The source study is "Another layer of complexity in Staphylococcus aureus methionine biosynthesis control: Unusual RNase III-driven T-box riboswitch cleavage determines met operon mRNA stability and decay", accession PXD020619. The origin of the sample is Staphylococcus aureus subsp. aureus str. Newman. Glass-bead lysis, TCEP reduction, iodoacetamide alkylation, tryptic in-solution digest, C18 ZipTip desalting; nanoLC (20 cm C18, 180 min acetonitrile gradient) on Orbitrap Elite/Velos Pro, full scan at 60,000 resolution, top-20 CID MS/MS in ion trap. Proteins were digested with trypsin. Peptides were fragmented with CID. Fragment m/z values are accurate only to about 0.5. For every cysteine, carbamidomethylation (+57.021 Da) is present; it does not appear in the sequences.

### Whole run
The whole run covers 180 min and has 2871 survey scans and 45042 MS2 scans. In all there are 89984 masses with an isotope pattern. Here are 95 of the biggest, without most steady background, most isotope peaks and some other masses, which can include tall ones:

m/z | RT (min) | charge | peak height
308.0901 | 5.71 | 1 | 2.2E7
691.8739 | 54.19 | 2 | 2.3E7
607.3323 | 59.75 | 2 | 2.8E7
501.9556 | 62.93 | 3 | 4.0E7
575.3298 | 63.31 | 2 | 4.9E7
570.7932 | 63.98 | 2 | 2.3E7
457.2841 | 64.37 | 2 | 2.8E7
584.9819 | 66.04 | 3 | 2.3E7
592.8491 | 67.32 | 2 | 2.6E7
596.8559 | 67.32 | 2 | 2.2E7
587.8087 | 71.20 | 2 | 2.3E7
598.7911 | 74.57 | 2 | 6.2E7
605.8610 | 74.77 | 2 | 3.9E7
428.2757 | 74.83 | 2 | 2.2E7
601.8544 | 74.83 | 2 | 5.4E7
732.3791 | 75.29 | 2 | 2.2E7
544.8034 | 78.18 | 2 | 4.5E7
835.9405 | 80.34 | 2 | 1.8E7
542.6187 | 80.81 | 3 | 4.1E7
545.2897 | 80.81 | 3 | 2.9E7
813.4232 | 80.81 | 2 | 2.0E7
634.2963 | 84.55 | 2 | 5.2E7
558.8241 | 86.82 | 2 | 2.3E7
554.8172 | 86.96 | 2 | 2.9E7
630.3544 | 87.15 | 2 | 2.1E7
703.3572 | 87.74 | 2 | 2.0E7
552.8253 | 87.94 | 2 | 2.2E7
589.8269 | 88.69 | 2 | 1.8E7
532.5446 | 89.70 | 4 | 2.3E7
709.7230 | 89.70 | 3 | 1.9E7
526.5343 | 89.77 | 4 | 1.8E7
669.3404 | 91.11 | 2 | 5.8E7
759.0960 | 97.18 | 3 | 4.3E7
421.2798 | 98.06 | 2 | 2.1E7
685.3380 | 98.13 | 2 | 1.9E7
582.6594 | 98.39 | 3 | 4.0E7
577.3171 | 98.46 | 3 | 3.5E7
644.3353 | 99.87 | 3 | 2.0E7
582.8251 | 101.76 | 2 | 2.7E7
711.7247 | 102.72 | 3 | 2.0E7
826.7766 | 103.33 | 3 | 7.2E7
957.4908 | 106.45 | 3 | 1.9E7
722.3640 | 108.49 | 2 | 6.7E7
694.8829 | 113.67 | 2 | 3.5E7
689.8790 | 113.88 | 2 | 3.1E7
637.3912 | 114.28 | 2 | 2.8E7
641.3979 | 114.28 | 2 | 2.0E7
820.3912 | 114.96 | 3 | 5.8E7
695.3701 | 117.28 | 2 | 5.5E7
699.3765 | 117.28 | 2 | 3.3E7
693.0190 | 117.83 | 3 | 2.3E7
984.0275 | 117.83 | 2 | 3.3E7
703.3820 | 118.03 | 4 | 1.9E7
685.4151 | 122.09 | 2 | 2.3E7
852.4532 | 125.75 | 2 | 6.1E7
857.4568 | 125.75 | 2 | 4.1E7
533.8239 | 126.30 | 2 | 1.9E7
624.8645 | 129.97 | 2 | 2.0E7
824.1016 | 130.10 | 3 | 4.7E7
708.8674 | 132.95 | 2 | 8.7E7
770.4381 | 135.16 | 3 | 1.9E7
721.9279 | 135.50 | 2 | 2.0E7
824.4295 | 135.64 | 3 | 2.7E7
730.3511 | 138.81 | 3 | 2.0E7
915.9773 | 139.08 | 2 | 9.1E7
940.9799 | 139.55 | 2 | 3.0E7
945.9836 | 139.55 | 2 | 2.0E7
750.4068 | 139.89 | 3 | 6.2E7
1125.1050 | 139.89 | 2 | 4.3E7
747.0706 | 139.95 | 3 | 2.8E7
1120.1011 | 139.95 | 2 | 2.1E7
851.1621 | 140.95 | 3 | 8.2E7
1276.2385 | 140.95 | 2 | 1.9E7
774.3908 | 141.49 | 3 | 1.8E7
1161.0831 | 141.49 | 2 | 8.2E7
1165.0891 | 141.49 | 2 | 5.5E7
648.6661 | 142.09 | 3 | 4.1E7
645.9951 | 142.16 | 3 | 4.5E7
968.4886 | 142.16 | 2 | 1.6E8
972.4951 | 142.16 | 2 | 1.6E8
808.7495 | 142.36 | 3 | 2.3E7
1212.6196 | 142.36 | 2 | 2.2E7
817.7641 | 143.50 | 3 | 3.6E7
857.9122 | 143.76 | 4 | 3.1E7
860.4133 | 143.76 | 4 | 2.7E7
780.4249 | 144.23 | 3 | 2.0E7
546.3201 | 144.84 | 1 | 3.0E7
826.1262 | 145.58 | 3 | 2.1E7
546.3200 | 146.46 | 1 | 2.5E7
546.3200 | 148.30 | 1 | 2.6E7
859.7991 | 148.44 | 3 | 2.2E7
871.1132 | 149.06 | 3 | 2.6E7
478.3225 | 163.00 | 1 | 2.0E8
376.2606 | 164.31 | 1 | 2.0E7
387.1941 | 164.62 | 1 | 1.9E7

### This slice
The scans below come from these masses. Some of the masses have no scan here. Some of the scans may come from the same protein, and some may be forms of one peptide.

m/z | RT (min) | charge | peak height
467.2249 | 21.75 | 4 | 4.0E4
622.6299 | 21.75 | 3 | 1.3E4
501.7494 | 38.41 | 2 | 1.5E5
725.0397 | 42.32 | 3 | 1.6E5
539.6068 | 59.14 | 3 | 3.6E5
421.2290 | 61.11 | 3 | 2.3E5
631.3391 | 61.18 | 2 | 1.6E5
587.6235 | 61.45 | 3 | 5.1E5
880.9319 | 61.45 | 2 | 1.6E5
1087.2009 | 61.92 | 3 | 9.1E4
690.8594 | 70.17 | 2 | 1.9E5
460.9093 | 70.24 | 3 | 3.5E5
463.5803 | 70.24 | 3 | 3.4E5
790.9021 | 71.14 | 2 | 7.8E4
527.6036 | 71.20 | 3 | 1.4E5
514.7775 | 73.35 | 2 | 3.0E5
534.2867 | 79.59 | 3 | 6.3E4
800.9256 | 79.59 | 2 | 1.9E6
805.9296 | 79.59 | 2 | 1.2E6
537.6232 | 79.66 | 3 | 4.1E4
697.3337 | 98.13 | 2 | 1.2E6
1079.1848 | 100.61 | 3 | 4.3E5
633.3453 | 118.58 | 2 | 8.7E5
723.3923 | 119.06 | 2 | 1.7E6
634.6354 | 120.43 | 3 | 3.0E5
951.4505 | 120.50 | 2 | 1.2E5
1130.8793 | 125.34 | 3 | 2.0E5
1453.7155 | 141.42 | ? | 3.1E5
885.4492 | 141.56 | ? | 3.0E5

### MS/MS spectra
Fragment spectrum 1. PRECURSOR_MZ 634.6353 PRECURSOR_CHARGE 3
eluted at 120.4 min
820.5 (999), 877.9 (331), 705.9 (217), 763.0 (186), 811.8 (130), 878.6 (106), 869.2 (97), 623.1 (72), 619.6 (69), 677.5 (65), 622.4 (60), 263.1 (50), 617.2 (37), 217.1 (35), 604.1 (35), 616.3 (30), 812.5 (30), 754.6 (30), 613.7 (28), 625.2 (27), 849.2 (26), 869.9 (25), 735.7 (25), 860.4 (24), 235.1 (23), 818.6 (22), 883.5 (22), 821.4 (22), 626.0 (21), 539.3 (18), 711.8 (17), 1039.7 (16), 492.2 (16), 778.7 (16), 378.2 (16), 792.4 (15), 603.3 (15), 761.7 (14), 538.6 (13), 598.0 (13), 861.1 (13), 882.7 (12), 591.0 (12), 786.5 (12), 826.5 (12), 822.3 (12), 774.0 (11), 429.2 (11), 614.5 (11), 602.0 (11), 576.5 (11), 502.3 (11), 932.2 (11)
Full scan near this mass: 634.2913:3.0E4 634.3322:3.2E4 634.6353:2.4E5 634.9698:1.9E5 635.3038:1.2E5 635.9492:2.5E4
Ion assignments: a(2) = 235.1, b(2) = 263.1, y(9)²⁺ = 604.1, y(10)²⁺ = 677.5, y(11)²⁺ = 705.9, y(12)²⁺ = 763.0, y(13)-H2O²⁺ or y(13)-NH3²⁺ = 811.8, y(13)²⁺ = 820.5, y(14)-H2O²⁺ or y(14)-NH3²⁺ = 869.2, y(14)²⁺ = 877.9
Shortlist:
- FDDNGFEFYK[Label:13C(6)15N(2)]ESLFK[Label:13C(6)15N(2)] | secure

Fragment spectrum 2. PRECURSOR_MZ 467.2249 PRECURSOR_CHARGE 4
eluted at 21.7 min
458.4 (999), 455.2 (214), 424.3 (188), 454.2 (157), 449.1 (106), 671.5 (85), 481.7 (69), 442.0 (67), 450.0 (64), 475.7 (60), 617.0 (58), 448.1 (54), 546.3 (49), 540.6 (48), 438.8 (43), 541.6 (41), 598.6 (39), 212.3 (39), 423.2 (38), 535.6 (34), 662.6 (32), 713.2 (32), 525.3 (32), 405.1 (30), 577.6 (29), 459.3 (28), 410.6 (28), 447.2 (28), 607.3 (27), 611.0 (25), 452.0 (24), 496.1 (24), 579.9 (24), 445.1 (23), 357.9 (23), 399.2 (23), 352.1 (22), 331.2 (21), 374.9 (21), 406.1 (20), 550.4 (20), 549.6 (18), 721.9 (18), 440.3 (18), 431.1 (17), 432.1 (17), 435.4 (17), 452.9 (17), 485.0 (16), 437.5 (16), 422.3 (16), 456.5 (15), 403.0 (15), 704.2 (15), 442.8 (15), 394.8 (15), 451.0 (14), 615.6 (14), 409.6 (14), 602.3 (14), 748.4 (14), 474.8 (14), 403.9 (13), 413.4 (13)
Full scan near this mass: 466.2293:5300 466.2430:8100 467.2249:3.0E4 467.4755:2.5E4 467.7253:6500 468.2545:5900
Ion assignments: y(2) = 212.3, y(4) = 424.3, y(5) = 525.3, b(10)²⁺ = 607.3, b(11)²⁺ = 671.5
Shortlist:
- QDHPHAHYINQTPDGK[Label:13C(6)15N(2)] | secure

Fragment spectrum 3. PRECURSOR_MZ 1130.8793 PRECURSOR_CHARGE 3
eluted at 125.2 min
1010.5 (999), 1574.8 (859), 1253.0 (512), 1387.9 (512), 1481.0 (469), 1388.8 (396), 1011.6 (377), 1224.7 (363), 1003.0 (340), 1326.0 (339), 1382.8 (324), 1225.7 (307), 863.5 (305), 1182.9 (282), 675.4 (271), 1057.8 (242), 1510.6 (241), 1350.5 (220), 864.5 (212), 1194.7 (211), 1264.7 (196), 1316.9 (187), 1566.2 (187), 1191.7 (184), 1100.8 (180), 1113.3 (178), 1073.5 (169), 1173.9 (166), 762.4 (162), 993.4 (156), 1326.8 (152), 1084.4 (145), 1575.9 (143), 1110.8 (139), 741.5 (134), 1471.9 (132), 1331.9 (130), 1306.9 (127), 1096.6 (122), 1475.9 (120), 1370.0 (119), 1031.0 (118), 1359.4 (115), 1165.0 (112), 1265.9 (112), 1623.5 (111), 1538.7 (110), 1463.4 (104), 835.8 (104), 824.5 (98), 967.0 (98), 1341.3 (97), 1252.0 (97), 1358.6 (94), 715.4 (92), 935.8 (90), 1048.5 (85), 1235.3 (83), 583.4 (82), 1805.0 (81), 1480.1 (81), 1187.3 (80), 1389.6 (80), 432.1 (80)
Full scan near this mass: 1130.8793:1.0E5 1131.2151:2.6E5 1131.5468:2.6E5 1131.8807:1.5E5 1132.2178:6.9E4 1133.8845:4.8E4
Ion assignments: b(4) or y(9)²⁺ = 432.1, y(7) = 675.4, b(7) = 741.5, y(8) = 762.4, y(9) = 863.5, y(9) isotope = 864.5, b(18)²⁺ = 1003.0, y(10) = 1010.5, y(10) isotope = 1011.6, y(19)²⁺ = 1031.0, b(10)-NH3 = 1073.5, b(19)²⁺ = 1084.4, y(22)²⁺ = 1194.7, y(12) = 1224.7, y(12) isotope = 1225.7, b(22)²⁺ = 1264.7, y(24)-H2O²⁺ = 1316.9, y(24)²⁺ = 1326.0, b(12) = 1331.9, b(14) = 1574.8, b(14) isotope = 1575.9
Shortlist:
- TSQDPVIFDSQIKDNDTVYTIFTSGSTGEPK | probable

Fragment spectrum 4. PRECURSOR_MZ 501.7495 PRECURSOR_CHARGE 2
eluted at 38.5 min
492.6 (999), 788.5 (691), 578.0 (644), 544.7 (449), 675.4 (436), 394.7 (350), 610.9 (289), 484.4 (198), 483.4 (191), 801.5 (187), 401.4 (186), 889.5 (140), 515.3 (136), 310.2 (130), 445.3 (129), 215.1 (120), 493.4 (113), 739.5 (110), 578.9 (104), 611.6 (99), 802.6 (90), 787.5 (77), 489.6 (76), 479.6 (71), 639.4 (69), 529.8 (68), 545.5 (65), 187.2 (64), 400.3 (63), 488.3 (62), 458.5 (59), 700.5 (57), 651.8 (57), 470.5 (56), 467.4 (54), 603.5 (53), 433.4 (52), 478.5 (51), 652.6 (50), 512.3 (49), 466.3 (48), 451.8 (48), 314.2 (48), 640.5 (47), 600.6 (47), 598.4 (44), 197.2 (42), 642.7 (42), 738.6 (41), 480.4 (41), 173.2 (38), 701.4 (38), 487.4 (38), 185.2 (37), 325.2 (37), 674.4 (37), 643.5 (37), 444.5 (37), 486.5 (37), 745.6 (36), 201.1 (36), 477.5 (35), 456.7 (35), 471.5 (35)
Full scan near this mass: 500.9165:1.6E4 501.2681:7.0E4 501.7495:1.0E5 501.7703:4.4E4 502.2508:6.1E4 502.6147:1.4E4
Ion assignments: y(1) = 185.2, a(2) = 187.2, b(2)-H2O = 197.2, b(2) = 215.1, b(3)-H2O = 310.2, y(6)²⁺ = 394.7, y(3) = 400.3, y(7)²⁺ = 445.3, b(4) = 488.3, prec-H2O²⁺ = 492.6, y(4) = 515.3, b(5) = 603.5, y(5) = 675.4, y(6) = 788.5, y(7) = 889.5
Shortlist:
- ITLCDNTR[Label:13C(6)15N(4)] | secure

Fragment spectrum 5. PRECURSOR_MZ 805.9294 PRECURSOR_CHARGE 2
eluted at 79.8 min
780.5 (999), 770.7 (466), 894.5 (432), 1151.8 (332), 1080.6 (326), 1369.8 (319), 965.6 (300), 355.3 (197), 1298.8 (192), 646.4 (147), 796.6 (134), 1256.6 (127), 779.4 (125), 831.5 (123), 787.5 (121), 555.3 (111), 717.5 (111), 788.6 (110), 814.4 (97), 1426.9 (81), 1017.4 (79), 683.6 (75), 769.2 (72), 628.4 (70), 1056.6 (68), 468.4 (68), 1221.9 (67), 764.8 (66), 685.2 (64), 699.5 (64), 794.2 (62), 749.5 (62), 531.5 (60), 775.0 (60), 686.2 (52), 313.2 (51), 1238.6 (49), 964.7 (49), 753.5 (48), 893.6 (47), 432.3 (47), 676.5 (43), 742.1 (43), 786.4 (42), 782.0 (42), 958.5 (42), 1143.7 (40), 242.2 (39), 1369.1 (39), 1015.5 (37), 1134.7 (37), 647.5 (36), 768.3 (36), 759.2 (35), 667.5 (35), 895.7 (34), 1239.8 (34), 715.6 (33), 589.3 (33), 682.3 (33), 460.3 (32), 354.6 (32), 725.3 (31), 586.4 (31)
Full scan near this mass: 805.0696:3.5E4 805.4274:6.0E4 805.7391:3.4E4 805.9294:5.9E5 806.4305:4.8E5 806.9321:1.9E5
Ion assignments: b(2) = 242.2, b(3) = 313.2, y(3) = 355.3, a(4) = 432.3, b(4) = 460.3, y(4) = 468.4, b(5) = 531.5, y(5) = 555.3, b(6)-H2O = 628.4, b(6) = 646.4, b(6) isotope = 647.5, y(6) = 683.6, b(7)-H2O = 699.5, b(7) = 717.5, y(14)²⁺ = 749.5, y(7) = 780.5, b(8)-NH3 = 814.4, b(8) = 831.5, y(8) = 894.5, y(8) isotope = 895.7, y(9) = 965.6, b(10) = 1056.6, y(10) = 1080.6, y(11)-NH3 = 1134.7, b(11) = 1143.7, y(11) = 1151.8, b(12)-H2O = 1238.6, b(12) = 1256.6, y(12) = 1298.8, y(13) = 1369.8, b(14) = 1426.9
Shortlist:
- LQAFADANPQSIAVR[Label:13C(6)15N(4)] | secure

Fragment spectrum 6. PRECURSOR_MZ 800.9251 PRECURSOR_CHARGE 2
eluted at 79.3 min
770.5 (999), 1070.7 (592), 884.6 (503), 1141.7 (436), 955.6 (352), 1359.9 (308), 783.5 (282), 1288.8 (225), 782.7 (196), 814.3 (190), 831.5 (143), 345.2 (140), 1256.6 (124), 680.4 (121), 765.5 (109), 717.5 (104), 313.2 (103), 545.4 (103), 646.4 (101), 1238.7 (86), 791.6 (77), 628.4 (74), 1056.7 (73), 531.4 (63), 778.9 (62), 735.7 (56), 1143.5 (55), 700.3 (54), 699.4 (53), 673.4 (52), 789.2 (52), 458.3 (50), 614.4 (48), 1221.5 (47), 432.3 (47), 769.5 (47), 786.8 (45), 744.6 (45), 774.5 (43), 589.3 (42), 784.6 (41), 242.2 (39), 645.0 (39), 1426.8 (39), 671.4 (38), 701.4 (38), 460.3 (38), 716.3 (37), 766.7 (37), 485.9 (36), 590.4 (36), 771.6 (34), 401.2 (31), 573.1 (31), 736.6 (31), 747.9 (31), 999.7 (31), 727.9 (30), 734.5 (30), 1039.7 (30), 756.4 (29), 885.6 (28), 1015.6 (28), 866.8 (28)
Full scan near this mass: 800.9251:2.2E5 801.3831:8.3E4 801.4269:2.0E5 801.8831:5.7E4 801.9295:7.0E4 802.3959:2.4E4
Against scan 5, the neutral mass is about 10.01 Da lighter. Recurring here: that scan's b(5), b(6), b(7), b(8), b(10), b(11), b(12) and b(14). Moved by the same mass: scan 5's y(3) to 345.2, y(4) to 458.3, y(5) to 545.4, y(6) to 673.4, y(7) to 770.5.
Ion assignments: b(2) = 242.2, b(3) = 313.2, y(3) = 345.2, a(4) = 432.3, y(4) = 458.3, b(4) = 460.3, b(5) = 531.4, y(5) = 545.4, b(6)-H2O = 628.4, y(12)²⁺ = 645.0, b(6) = 646.4, y(6) = 673.4, y(13)²⁺ = 680.4, b(7)-H2O = 699.4, b(7)-NH3 = 700.3, b(7) = 717.5, y(14)²⁺ = 744.6, y(7) = 770.5, y(7) isotope = 771.6, b(8)-NH3 = 814.3, b(8) = 831.5, y(8) = 884.6, y(8) isotope = 885.6, y(9) = 955.6, b(10) = 1056.7, y(10) = 1070.7, y(11) = 1141.7, b(11) = 1143.5, b(12)-H2O = 1238.7, b(12) = 1256.6, y(12) = 1288.8, y(13) = 1359.9, b(14) = 1426.8
Shortlist:
- LQAFADANPQSIAVR | secure

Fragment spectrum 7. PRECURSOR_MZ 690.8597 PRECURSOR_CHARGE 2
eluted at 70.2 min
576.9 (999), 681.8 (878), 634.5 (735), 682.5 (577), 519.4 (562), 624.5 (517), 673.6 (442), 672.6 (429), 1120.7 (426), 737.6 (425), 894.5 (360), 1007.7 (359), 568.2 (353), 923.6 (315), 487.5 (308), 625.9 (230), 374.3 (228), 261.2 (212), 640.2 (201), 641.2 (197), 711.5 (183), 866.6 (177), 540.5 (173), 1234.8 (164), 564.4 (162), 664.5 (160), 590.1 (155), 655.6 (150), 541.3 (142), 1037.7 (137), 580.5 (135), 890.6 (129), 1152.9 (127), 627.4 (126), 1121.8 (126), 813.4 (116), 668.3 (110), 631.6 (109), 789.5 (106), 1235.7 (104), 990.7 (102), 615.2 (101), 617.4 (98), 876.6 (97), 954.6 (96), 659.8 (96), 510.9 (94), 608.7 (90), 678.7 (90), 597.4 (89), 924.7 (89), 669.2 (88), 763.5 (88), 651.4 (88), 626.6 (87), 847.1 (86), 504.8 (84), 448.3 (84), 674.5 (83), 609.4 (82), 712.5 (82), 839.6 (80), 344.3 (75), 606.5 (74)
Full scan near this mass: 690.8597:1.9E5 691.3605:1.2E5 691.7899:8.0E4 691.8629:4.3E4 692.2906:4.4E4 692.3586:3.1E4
Ion assignments: y(2) = 261.2, b(3) = 344.3, y(3) = 374.3, y(4) = 487.5, y(9)²⁺ = 519.4, y(10)²⁺ = 576.9, y(5)-H2O = 606.5, y(5) = 624.5, y(11)²⁺ = 634.5, prec-H2O²⁺ = 681.8, y(6) = 737.6, y(7) = 866.6, b(8) = 894.5, y(8) = 923.6, y(8) isotope = 924.7, b(9) = 1007.7, y(9) = 1037.7, b(10) = 1120.7, b(10) isotope = 1121.8, b(11) = 1234.8, b(11) isotope = 1235.7
Shortlist:
- IDDNGELHLLNK | secure

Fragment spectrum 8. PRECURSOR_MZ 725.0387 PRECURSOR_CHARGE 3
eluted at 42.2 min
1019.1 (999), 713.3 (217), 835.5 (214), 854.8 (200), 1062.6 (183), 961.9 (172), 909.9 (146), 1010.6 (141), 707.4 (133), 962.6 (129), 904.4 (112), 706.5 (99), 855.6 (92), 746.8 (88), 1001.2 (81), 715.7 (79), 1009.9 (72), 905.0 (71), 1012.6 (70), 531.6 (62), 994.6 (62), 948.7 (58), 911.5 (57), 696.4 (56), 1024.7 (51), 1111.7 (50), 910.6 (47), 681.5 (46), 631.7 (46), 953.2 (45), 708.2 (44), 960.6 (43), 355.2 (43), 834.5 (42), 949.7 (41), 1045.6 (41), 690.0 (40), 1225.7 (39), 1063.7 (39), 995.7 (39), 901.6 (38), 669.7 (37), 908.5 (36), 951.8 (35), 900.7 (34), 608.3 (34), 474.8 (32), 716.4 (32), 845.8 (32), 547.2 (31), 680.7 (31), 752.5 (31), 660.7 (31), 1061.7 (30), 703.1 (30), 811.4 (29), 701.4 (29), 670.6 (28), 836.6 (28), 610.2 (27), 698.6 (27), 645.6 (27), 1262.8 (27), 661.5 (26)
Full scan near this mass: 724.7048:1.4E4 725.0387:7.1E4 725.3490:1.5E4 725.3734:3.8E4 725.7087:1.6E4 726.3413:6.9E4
Ion assignments: y(8)²⁺ = 474.8, b(6) = 681.5, y(13)²⁺ = 746.8, y(7) = 835.5, y(7) isotope = 836.6, y(15)²⁺ = 854.8, y(16)²⁺ = 904.4, b(16)²⁺ = 909.9, b(8) = 911.5, y(8) = 948.7, y(8) isotope = 949.7, b(17)²⁺ = 960.6, y(17)²⁺ = 961.9, b(9)-H2O = 994.6, b(9)-H2O isotope = 995.7, b(18)-H2O²⁺ = 1001.2, b(9) = 1012.6, y(18)²⁺ = 1019.1, y(9) = 1062.6, y(9) isotope = 1063.7, b(10) = 1111.7, b(11) = 1225.7, y(11) = 1262.8
Shortlist:
- K[Label:13C(6)15N(2)]NDVSETETVNIDNK[Label:13C(6)15N(2)]DTVK[Label:13C(6)15N(2)] | secure

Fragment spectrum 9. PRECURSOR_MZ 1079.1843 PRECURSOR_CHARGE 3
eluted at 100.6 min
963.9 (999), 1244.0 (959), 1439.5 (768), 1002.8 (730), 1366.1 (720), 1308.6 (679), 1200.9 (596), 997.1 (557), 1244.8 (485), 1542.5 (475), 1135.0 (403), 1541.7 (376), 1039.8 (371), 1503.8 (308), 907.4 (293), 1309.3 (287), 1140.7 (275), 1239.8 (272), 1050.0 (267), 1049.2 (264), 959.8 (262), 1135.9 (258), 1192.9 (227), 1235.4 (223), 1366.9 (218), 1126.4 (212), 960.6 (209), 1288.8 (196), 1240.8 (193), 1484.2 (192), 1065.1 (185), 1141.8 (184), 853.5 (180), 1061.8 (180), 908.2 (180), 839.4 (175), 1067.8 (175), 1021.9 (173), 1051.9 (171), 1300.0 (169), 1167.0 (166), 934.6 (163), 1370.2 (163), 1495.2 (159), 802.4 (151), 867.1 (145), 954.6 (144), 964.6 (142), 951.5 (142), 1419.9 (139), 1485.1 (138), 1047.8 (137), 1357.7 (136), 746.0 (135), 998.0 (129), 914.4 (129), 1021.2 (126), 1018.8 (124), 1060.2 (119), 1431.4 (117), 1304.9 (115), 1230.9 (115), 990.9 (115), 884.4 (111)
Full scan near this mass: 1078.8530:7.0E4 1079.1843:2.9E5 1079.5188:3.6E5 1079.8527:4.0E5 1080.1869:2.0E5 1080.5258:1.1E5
Ion assignments: none made
Shortlist: unidentified

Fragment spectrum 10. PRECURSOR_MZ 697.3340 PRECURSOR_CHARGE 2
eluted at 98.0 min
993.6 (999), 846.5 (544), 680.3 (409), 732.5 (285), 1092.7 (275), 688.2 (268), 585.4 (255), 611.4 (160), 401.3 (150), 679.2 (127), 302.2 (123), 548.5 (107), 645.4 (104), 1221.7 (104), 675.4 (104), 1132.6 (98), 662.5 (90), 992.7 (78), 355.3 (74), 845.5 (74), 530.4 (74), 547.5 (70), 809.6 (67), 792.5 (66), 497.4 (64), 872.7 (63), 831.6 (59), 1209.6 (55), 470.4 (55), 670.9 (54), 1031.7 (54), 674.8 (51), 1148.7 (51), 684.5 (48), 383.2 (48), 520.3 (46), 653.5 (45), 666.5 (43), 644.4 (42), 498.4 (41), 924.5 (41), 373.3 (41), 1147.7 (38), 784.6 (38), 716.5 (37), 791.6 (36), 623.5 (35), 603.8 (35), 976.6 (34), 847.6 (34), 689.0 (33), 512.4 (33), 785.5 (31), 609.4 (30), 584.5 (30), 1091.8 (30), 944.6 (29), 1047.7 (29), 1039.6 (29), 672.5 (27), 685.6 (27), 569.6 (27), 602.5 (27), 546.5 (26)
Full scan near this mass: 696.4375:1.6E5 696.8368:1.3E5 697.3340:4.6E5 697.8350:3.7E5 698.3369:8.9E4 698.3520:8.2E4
Ion assignments: b(3) = 302.2, y(3) = 355.3, a(4) = 373.3, b(4)-H2O = 383.2, b(4) = 401.3, y(4) = 470.4, y(8)²⁺ = 497.4, a(5) = 520.3, b(5)-H2O = 530.4, b(5) = 548.5, y(5) = 585.4, y(10)²⁺ = 611.4, b(6)-H2O = 644.4, b(6)-NH3 = 645.4, b(6) = 662.5, prec-H2O²⁺ = 688.2, y(6) = 732.5, b(7)-NH3 = 792.5, b(7) = 809.6, y(7) = 846.5, y(7) isotope = 847.6, b(8) = 924.5, y(8)-NH3 = 976.6, y(8) = 993.6, b(9) = 1039.6, y(9) = 1092.7, b(11) = 1209.6, y(10) = 1221.7
Shortlist:
- TAEVFNFDDGIR[Label:13C(6)15N(4)] | secure

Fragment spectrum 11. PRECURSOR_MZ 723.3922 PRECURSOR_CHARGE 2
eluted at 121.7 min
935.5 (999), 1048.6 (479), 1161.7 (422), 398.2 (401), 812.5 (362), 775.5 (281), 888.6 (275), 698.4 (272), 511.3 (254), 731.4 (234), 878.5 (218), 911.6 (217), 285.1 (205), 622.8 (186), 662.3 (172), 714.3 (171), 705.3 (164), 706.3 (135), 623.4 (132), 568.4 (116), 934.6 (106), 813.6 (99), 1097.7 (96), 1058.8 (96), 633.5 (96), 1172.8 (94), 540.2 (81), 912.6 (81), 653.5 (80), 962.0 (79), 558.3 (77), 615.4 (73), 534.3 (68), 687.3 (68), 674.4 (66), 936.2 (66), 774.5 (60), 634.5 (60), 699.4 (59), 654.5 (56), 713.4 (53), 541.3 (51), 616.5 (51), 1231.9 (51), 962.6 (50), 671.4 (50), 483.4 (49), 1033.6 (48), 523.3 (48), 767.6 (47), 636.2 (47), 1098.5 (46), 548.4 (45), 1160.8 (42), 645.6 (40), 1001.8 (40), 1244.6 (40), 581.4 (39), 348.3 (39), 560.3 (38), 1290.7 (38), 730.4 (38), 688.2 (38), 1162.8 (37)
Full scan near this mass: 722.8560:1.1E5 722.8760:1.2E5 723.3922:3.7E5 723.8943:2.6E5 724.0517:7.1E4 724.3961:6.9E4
Ion assignments: b(5)-H2O = 540.2, y(4) = 548.4, b(5) = 558.3, b(6)-H2O = 653.5, y(5) = 662.3, b(6) = 671.4, prec-H2O²⁺ = 714.3, b(7)-NH3 = 767.6, y(6) = 775.5, y(7) = 888.6, y(8) = 1001.8, a(9) = 1033.6, y(9) = 1058.8, y(10) = 1172.8, b(11)-NH3 = 1244.6
Shortlist:
- SWNGLIINYLSR[Label:13C(6)15N(4)] | secure

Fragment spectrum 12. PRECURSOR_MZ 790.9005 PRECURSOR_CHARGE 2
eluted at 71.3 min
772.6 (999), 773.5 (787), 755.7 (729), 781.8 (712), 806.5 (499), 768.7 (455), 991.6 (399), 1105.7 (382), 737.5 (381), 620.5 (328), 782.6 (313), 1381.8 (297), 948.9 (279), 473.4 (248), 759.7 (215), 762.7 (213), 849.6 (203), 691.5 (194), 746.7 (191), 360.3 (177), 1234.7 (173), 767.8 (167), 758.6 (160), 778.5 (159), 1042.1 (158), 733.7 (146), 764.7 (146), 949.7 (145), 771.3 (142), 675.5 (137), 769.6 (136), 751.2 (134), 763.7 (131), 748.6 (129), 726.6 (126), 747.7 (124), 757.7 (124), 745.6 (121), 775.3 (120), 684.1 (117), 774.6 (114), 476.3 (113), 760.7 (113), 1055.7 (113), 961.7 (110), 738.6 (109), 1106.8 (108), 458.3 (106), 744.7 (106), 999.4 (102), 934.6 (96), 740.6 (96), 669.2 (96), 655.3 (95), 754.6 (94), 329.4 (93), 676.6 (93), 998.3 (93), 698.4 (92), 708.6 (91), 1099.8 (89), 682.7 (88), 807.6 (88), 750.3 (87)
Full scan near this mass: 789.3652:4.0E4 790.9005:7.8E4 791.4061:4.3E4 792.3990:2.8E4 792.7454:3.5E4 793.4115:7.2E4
Ion assignments: b(3)-H2O = 329.4, y(3) = 360.3, b(4)-H2O = 458.3, y(4) = 473.4, b(4) = 476.3, y(5) = 620.5, y(11)²⁺ = 691.5, y(12)²⁺ = 755.7, prec-H2O²⁺ = 781.8, y(6) = 806.5, y(6) isotope = 807.6, y(7) = 934.6, b(8) = 961.7, y(8) = 991.6, y(9) = 1105.7, y(9) isotope = 1106.8, y(10) = 1234.7, y(11) = 1381.8
Shortlist:
- AKFENGQWFIQGR | secure

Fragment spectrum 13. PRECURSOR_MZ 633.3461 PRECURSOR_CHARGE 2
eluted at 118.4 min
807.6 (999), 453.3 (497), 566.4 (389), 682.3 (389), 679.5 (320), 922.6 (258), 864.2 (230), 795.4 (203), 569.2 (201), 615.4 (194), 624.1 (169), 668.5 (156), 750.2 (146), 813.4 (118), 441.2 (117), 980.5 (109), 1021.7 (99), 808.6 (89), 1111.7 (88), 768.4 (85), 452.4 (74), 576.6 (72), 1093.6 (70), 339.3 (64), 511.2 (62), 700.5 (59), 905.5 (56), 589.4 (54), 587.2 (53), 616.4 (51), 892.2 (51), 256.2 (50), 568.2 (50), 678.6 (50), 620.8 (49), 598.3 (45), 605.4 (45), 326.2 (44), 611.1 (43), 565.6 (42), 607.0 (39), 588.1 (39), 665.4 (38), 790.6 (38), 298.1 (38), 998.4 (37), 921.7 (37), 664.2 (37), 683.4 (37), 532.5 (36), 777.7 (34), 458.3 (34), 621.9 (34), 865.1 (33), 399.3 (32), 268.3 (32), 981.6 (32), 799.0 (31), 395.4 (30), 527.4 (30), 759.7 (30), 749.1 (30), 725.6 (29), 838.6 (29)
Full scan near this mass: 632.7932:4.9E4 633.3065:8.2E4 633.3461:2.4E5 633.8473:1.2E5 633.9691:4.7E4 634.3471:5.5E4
Ion assignments: y(2) = 268.3, b(3)-H2O = 326.2, y(3) = 339.3, b(4)-H2O = 441.2, y(4) = 453.3, y(5) = 566.4, y(10)²⁺ or b(5)-H2O = 569.2, b(5) = 587.2, y(6) = 679.5, b(6)-H2O = 682.3, b(6) = 700.5, y(7)-NH3 = 790.6, b(7)-H2O = 795.4, y(7) = 807.6, y(7) isotope = 808.6, b(7) = 813.4, y(8)-NH3 = 905.5, y(8) = 922.6, b(9)-H2O = 980.5, b(9) = 998.4, y(9) = 1021.7, b(10)-H2O = 1093.6, b(10) = 1111.7
Shortlist:
- EDVDQLINALK[Label:13C(6)15N(2)] | secure

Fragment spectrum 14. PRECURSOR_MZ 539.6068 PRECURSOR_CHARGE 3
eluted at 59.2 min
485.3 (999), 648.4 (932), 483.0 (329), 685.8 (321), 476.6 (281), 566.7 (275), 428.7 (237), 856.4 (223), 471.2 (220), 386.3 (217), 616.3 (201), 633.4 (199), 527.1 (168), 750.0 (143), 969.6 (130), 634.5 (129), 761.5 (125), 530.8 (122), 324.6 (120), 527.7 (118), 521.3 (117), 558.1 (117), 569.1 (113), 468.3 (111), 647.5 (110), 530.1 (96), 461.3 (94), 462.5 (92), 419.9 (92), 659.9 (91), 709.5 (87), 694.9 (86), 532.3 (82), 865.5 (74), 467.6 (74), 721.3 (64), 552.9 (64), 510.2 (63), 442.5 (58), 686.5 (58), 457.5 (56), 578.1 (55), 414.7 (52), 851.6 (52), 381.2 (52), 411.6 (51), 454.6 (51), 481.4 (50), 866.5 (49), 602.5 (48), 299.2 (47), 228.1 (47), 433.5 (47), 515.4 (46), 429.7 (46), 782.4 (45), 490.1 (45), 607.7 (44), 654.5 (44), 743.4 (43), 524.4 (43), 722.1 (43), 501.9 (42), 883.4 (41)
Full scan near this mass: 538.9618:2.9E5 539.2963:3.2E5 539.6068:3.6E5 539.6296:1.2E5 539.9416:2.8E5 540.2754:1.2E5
Ion assignments: y(2) = 299.2, y(6)²⁺ = 381.2, y(3) = 386.3, b(7)-H2O²⁺ = 419.9, b(7)²⁺ = 428.7, y(4)-NH3 = 468.3, y(4) or b(8)²⁺ = 485.3, b(9)-H2O²⁺ = 558.1, b(9)²⁺ = 566.7, b(10)²⁺ = 616.3, y(5) = 648.4, b(11)²⁺ = 659.9, y(6) = 761.5, b(7) = 856.4, b(8) = 969.6
Shortlist:
- LSHDQQFLYVSNR[Label:13C(6)15N(4)] | secure

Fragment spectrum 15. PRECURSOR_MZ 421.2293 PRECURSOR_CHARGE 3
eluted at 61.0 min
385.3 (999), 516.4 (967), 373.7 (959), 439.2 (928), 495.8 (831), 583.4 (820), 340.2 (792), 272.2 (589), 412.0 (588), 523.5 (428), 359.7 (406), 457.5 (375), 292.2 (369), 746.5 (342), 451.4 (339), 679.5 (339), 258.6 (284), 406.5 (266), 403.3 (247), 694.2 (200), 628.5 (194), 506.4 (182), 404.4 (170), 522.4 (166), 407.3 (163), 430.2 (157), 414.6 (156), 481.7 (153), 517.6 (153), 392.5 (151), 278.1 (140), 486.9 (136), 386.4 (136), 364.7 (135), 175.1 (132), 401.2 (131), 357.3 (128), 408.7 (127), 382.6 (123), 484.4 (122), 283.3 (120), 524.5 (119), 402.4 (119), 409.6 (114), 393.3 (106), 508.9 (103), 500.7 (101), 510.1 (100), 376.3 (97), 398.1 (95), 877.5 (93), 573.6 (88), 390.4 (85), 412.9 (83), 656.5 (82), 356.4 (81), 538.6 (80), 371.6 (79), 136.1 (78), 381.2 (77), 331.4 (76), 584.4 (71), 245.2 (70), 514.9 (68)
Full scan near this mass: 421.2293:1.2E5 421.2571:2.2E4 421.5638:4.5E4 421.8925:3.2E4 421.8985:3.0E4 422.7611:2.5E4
Ion assignments: Y immonium = 136.1, y(1) = 175.1, y(2) = 272.2, b(5)-H2O²⁺ = 283.3, b(5)²⁺ = 292.2, y(5)-H2O²⁺ = 331.4, y(5)²⁺ = 340.2, b(3) = 357.3, b(6)²⁺ = 373.7, y(3) = 385.3, y(3) isotope = 386.4, b(7)²⁺ = 439.2, b(8)-H2O²⁺ = 486.9, b(8)²⁺ = 495.8, y(4) = 516.4, y(4) isotope = 517.6, b(5) = 583.4, b(5) isotope = 584.4, y(5) = 679.5, b(6) = 746.5, b(7) = 877.5
Shortlist:
- SRLPEYMIPR | secure

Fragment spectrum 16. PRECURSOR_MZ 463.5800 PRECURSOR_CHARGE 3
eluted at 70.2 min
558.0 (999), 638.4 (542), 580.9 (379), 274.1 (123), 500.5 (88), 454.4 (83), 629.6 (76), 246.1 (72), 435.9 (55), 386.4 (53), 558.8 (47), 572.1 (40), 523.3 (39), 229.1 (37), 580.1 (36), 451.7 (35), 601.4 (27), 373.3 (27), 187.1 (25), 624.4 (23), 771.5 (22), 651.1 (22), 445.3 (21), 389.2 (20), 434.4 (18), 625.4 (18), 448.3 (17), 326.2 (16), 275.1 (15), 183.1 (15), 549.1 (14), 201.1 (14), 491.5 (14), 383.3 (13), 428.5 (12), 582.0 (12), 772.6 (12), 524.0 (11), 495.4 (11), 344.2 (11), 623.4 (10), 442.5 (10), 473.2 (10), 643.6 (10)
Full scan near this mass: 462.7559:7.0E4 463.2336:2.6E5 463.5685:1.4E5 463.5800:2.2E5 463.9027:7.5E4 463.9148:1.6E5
Against scan 7, the neutral mass is about 8.01 Da heavier. Moved by the same mass, divided by the ion's charge: that scan's y(9)²⁺ to 523.3, y(10)²⁺ to 580.9, y(11)²⁺ to 638.4.
Ion assignments: b(2) = 229.1, y(6)²⁺ = 373.3, y(9)²⁺ = 523.3, y(10)²⁺ = 580.9, y(11)²⁺ = 638.4
Shortlist:
- IDDNGELHLLNK[Label:13C(6)15N(2)] | favoured

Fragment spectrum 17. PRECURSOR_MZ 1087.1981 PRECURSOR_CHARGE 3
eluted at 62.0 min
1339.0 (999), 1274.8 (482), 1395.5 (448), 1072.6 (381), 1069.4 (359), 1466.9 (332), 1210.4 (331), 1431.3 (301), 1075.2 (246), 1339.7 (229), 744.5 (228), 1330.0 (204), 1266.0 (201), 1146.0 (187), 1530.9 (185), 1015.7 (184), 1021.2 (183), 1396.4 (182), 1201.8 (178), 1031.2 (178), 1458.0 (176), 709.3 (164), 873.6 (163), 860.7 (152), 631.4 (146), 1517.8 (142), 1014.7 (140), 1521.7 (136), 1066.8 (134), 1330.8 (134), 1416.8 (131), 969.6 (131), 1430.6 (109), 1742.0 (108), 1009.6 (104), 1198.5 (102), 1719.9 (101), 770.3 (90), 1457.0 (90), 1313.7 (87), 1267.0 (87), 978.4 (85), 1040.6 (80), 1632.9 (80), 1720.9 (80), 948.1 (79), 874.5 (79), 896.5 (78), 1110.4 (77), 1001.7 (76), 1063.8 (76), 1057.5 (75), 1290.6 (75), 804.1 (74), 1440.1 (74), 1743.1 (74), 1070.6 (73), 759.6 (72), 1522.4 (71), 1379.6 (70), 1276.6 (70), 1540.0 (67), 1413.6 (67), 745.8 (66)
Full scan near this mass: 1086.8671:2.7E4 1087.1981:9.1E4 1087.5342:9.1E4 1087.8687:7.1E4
Ion assignments: y(5) = 631.4, y(6) = 744.5, y(13)²⁺ = 759.6, y(15)²⁺ = 860.7, y(7) = 873.6, y(7) isotope = 874.5, b(9) = 969.6, y(27)³⁺ = 978.4, y(8) = 1001.7, b(20)-H2O²⁺ or y(28)³⁺ = 1021.2, b(10) = 1040.6, y(29)³⁺ = 1063.8, y(9) = 1072.6, y(21)²⁺ = 1146.0, y(22)-H2O²⁺ or y(10) = 1201.8, y(22)²⁺ = 1210.4, y(23)²⁺ = 1274.8, b(13) = 1313.7, y(24)²⁺ = 1339.0, y(25)²⁺ = 1395.5, y(12) = 1416.8, y(26)²⁺ = 1431.3, y(27)²⁺ = 1466.9, y(13) = 1517.8, y(28)²⁺ = 1530.9, y(14) = 1632.9, y(15) = 1719.9, y(15) isotope = 1720.9
Shortlist:
- AQQAAIKEEASAN[Deamidated]NLSDTSQEAQEIQEAKR | uncertain
- AQQAAIKEEASANN[Deamidated]LSDTSQEAQEIQEAKR | outside chance
- AQQAAIKEEASANNLSDTSQ[Deamidated]EAQEIQEAKR | outside chance
- AQQAAIKEEASANNLSDTSQEAQEIQEAKR as its M+1 isotope | outside chance

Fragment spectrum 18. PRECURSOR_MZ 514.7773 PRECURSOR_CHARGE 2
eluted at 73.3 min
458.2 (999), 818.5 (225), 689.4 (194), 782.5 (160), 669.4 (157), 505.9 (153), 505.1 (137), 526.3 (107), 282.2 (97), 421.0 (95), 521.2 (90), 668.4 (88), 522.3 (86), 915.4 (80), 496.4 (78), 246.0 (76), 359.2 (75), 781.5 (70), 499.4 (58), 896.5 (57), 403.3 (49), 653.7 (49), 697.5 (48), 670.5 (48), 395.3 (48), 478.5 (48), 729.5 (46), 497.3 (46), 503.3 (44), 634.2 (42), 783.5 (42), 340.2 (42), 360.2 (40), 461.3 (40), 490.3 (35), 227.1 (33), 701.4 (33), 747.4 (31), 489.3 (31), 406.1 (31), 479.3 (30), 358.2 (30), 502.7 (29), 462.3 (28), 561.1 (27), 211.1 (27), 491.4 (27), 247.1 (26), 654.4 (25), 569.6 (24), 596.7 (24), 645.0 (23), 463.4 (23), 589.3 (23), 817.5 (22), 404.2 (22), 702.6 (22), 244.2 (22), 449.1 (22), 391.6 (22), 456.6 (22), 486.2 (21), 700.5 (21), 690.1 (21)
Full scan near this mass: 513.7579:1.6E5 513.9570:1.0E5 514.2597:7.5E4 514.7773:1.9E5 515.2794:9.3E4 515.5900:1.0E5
Ion assignments: b(2) = 211.1, y(2) = 282.2, b(3) = 340.2, y(3) = 395.3, y(7)²⁺ = 458.2, b(4) = 503.3, prec-H2O²⁺ = 505.9, y(4) = 526.3, y(5) = 689.4, b(6)-H2O = 729.5, b(6) = 747.4, y(6) = 818.5, y(7) = 915.4
Shortlist:
- LPEYMIPR[Label:13C(6)15N(4)] | secure

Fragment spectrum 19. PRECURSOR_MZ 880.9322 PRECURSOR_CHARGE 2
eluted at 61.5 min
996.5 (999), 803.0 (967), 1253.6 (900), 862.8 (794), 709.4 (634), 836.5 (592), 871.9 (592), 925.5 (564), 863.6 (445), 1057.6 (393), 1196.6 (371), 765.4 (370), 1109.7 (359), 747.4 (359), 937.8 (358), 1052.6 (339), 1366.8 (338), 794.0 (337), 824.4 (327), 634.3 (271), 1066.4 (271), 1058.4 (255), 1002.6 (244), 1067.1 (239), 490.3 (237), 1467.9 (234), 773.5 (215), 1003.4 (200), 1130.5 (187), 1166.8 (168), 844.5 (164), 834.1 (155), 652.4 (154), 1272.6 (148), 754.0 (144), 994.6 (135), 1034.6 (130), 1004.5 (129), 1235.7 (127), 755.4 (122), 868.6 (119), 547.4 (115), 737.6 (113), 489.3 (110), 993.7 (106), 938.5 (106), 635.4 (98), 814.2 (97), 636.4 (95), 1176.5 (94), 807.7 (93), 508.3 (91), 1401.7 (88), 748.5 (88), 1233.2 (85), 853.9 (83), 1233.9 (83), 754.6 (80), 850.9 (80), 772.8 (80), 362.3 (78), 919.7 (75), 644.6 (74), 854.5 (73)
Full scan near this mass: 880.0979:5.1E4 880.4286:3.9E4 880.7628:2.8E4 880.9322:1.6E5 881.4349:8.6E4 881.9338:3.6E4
Ion assignments: y(4) = 489.3, b(5)-H2O = 490.3, b(5) = 508.3, b(6)-H2O = 547.4, y(5)-H2O or b(7)-H2O = 634.3, y(5) or b(7) = 652.4, y(6) = 709.4, b(8) = 765.4, b(16)²⁺ or y(15)-H2O²⁺ = 794.0, y(15)²⁺ = 803.0, y(7) = 824.4, b(9) = 836.5, prec-H2O²⁺ = 871.9, b(10)-H2O = 919.7, y(8) = 925.5, y(9) = 996.5, b(11)-H2O = 1034.6, b(11) = 1052.6, y(10) or b(12) = 1109.7, y(11) = 1196.6, y(12) = 1253.6, b(13) = 1272.6, y(13) = 1366.8, b(14) = 1401.7, y(14) = 1467.9
Shortlist:
- GVHTLGSLATDGYENAR | secure

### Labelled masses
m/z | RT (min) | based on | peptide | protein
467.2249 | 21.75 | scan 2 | QDHPHAHYINQTPDGK[Label:13C(6)15N(2)] | SAV1921
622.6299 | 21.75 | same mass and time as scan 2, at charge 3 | QDHPHAHYINQTPDGK[Label:13C(6)15N(2)] | SAV1921
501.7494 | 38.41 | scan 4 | ITLCDNTR[Label:13C(6)15N(4)] | SAV1921
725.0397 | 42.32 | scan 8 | K[Label:13C(6)15N(2)]NDVSETETVNIDNK[Label:13C(6)15N(2)]DTVK[Label:13C(6)15N(2)] | Uncharacterized protein (A0A0H3KH29)
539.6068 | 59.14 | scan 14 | LSHDQQFLYVSNR[Label:13C(6)15N(4)] | SAV1921
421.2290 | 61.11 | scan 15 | SRLPEYMIPR | dltA
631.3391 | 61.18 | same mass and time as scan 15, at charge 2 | SRLPEYMIPR | dltA
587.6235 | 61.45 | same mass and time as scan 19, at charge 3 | GVHTLGSLATDGYENAR | sufS
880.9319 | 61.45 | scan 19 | GVHTLGSLATDGYENAR | sufS
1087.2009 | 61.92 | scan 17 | AQQAAIKEEASAN[Deamidated]NLSDTSQEAQEIQEAKR (modification uncertain) | Uncharacterized protein (A0A0H3KH29)
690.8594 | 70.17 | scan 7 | IDDNGELHLLNK | SAV1921
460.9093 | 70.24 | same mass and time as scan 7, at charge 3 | IDDNGELHLLNK | SAV1921
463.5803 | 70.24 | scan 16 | IDDNGELHLLNK[Label:13C(6)15N(2)] (uncertain) | SAV1921, if the peptide is right
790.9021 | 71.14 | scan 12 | AKFENGQWFIQGR | dltA
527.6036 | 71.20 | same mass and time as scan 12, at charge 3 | AKFENGQWFIQGR | dltA
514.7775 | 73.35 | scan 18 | LPEYMIPR[Label:13C(6)15N(4)] | dltA
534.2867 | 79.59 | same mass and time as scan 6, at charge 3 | LQAFADANPQSIAVR | dltA
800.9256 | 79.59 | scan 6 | LQAFADANPQSIAVR | dltA
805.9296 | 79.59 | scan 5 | LQAFADANPQSIAVR[Label:13C(6)15N(4)] | dltA
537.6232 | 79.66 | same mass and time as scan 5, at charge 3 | LQAFADANPQSIAVR[Label:13C(6)15N(4)] | dltA
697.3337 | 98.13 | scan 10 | TAEVFNFDDGIR[Label:13C(6)15N(4)] | dltA
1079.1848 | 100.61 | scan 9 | unassigned | -
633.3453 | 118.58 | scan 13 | EDVDQLINALK[Label:13C(6)15N(2)] | sufS
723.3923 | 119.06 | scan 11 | SWNGLIINYLSR[Label:13C(6)15N(4)] | HTH hxlR-type domain-containing protein (A0A0H3K9R2)
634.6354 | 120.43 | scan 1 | FDDNGFEFYK[Label:13C(6)15N(2)]ESLFK[Label:13C(6)15N(2)] | SAV1921
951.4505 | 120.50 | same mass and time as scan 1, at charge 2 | FDDNGFEFYK[Label:13C(6)15N(2)]ESLFK[Label:13C(6)15N(2)] | SAV1921
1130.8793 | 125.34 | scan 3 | TSQDPVIFDSQIKDNDTVYTIFTSGSTGEPK | dltA
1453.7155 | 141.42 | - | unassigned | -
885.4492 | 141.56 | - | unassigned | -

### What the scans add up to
- Scans 1, 2, 4, 7 and 14: 5 peptides of Uncharacterized protein SAV1921 (SAV1921, Q99SW6). These scans cover residues 68-79, 141-156, 173-187, 248-260 and 325-332 of its 342 residues. Scan 16 may belong here too.
- Scans 3, 5, 6, 10, 12, 15 and 18: 6 peptides of D-alanine--D-alanyl carrier protein ligase (dltA, A6QFE3). These scans cover residues 8-22, 122-152, 348-359, 367-379 and 449-458 of its 485 residues.
- Scans 8 and 17: 2 peptides of Uncharacterized protein (NWMN_1631, A0A0H3KH29). These scans cover residues 102-131 and 367-385 of its 505 residues.
- Scans 13 and 19: 2 peptides of Probable cysteine desulfurase (sufS, A0A0H3K6Y0). These scans cover residues 63-79 and 396-406 of its 416 residues.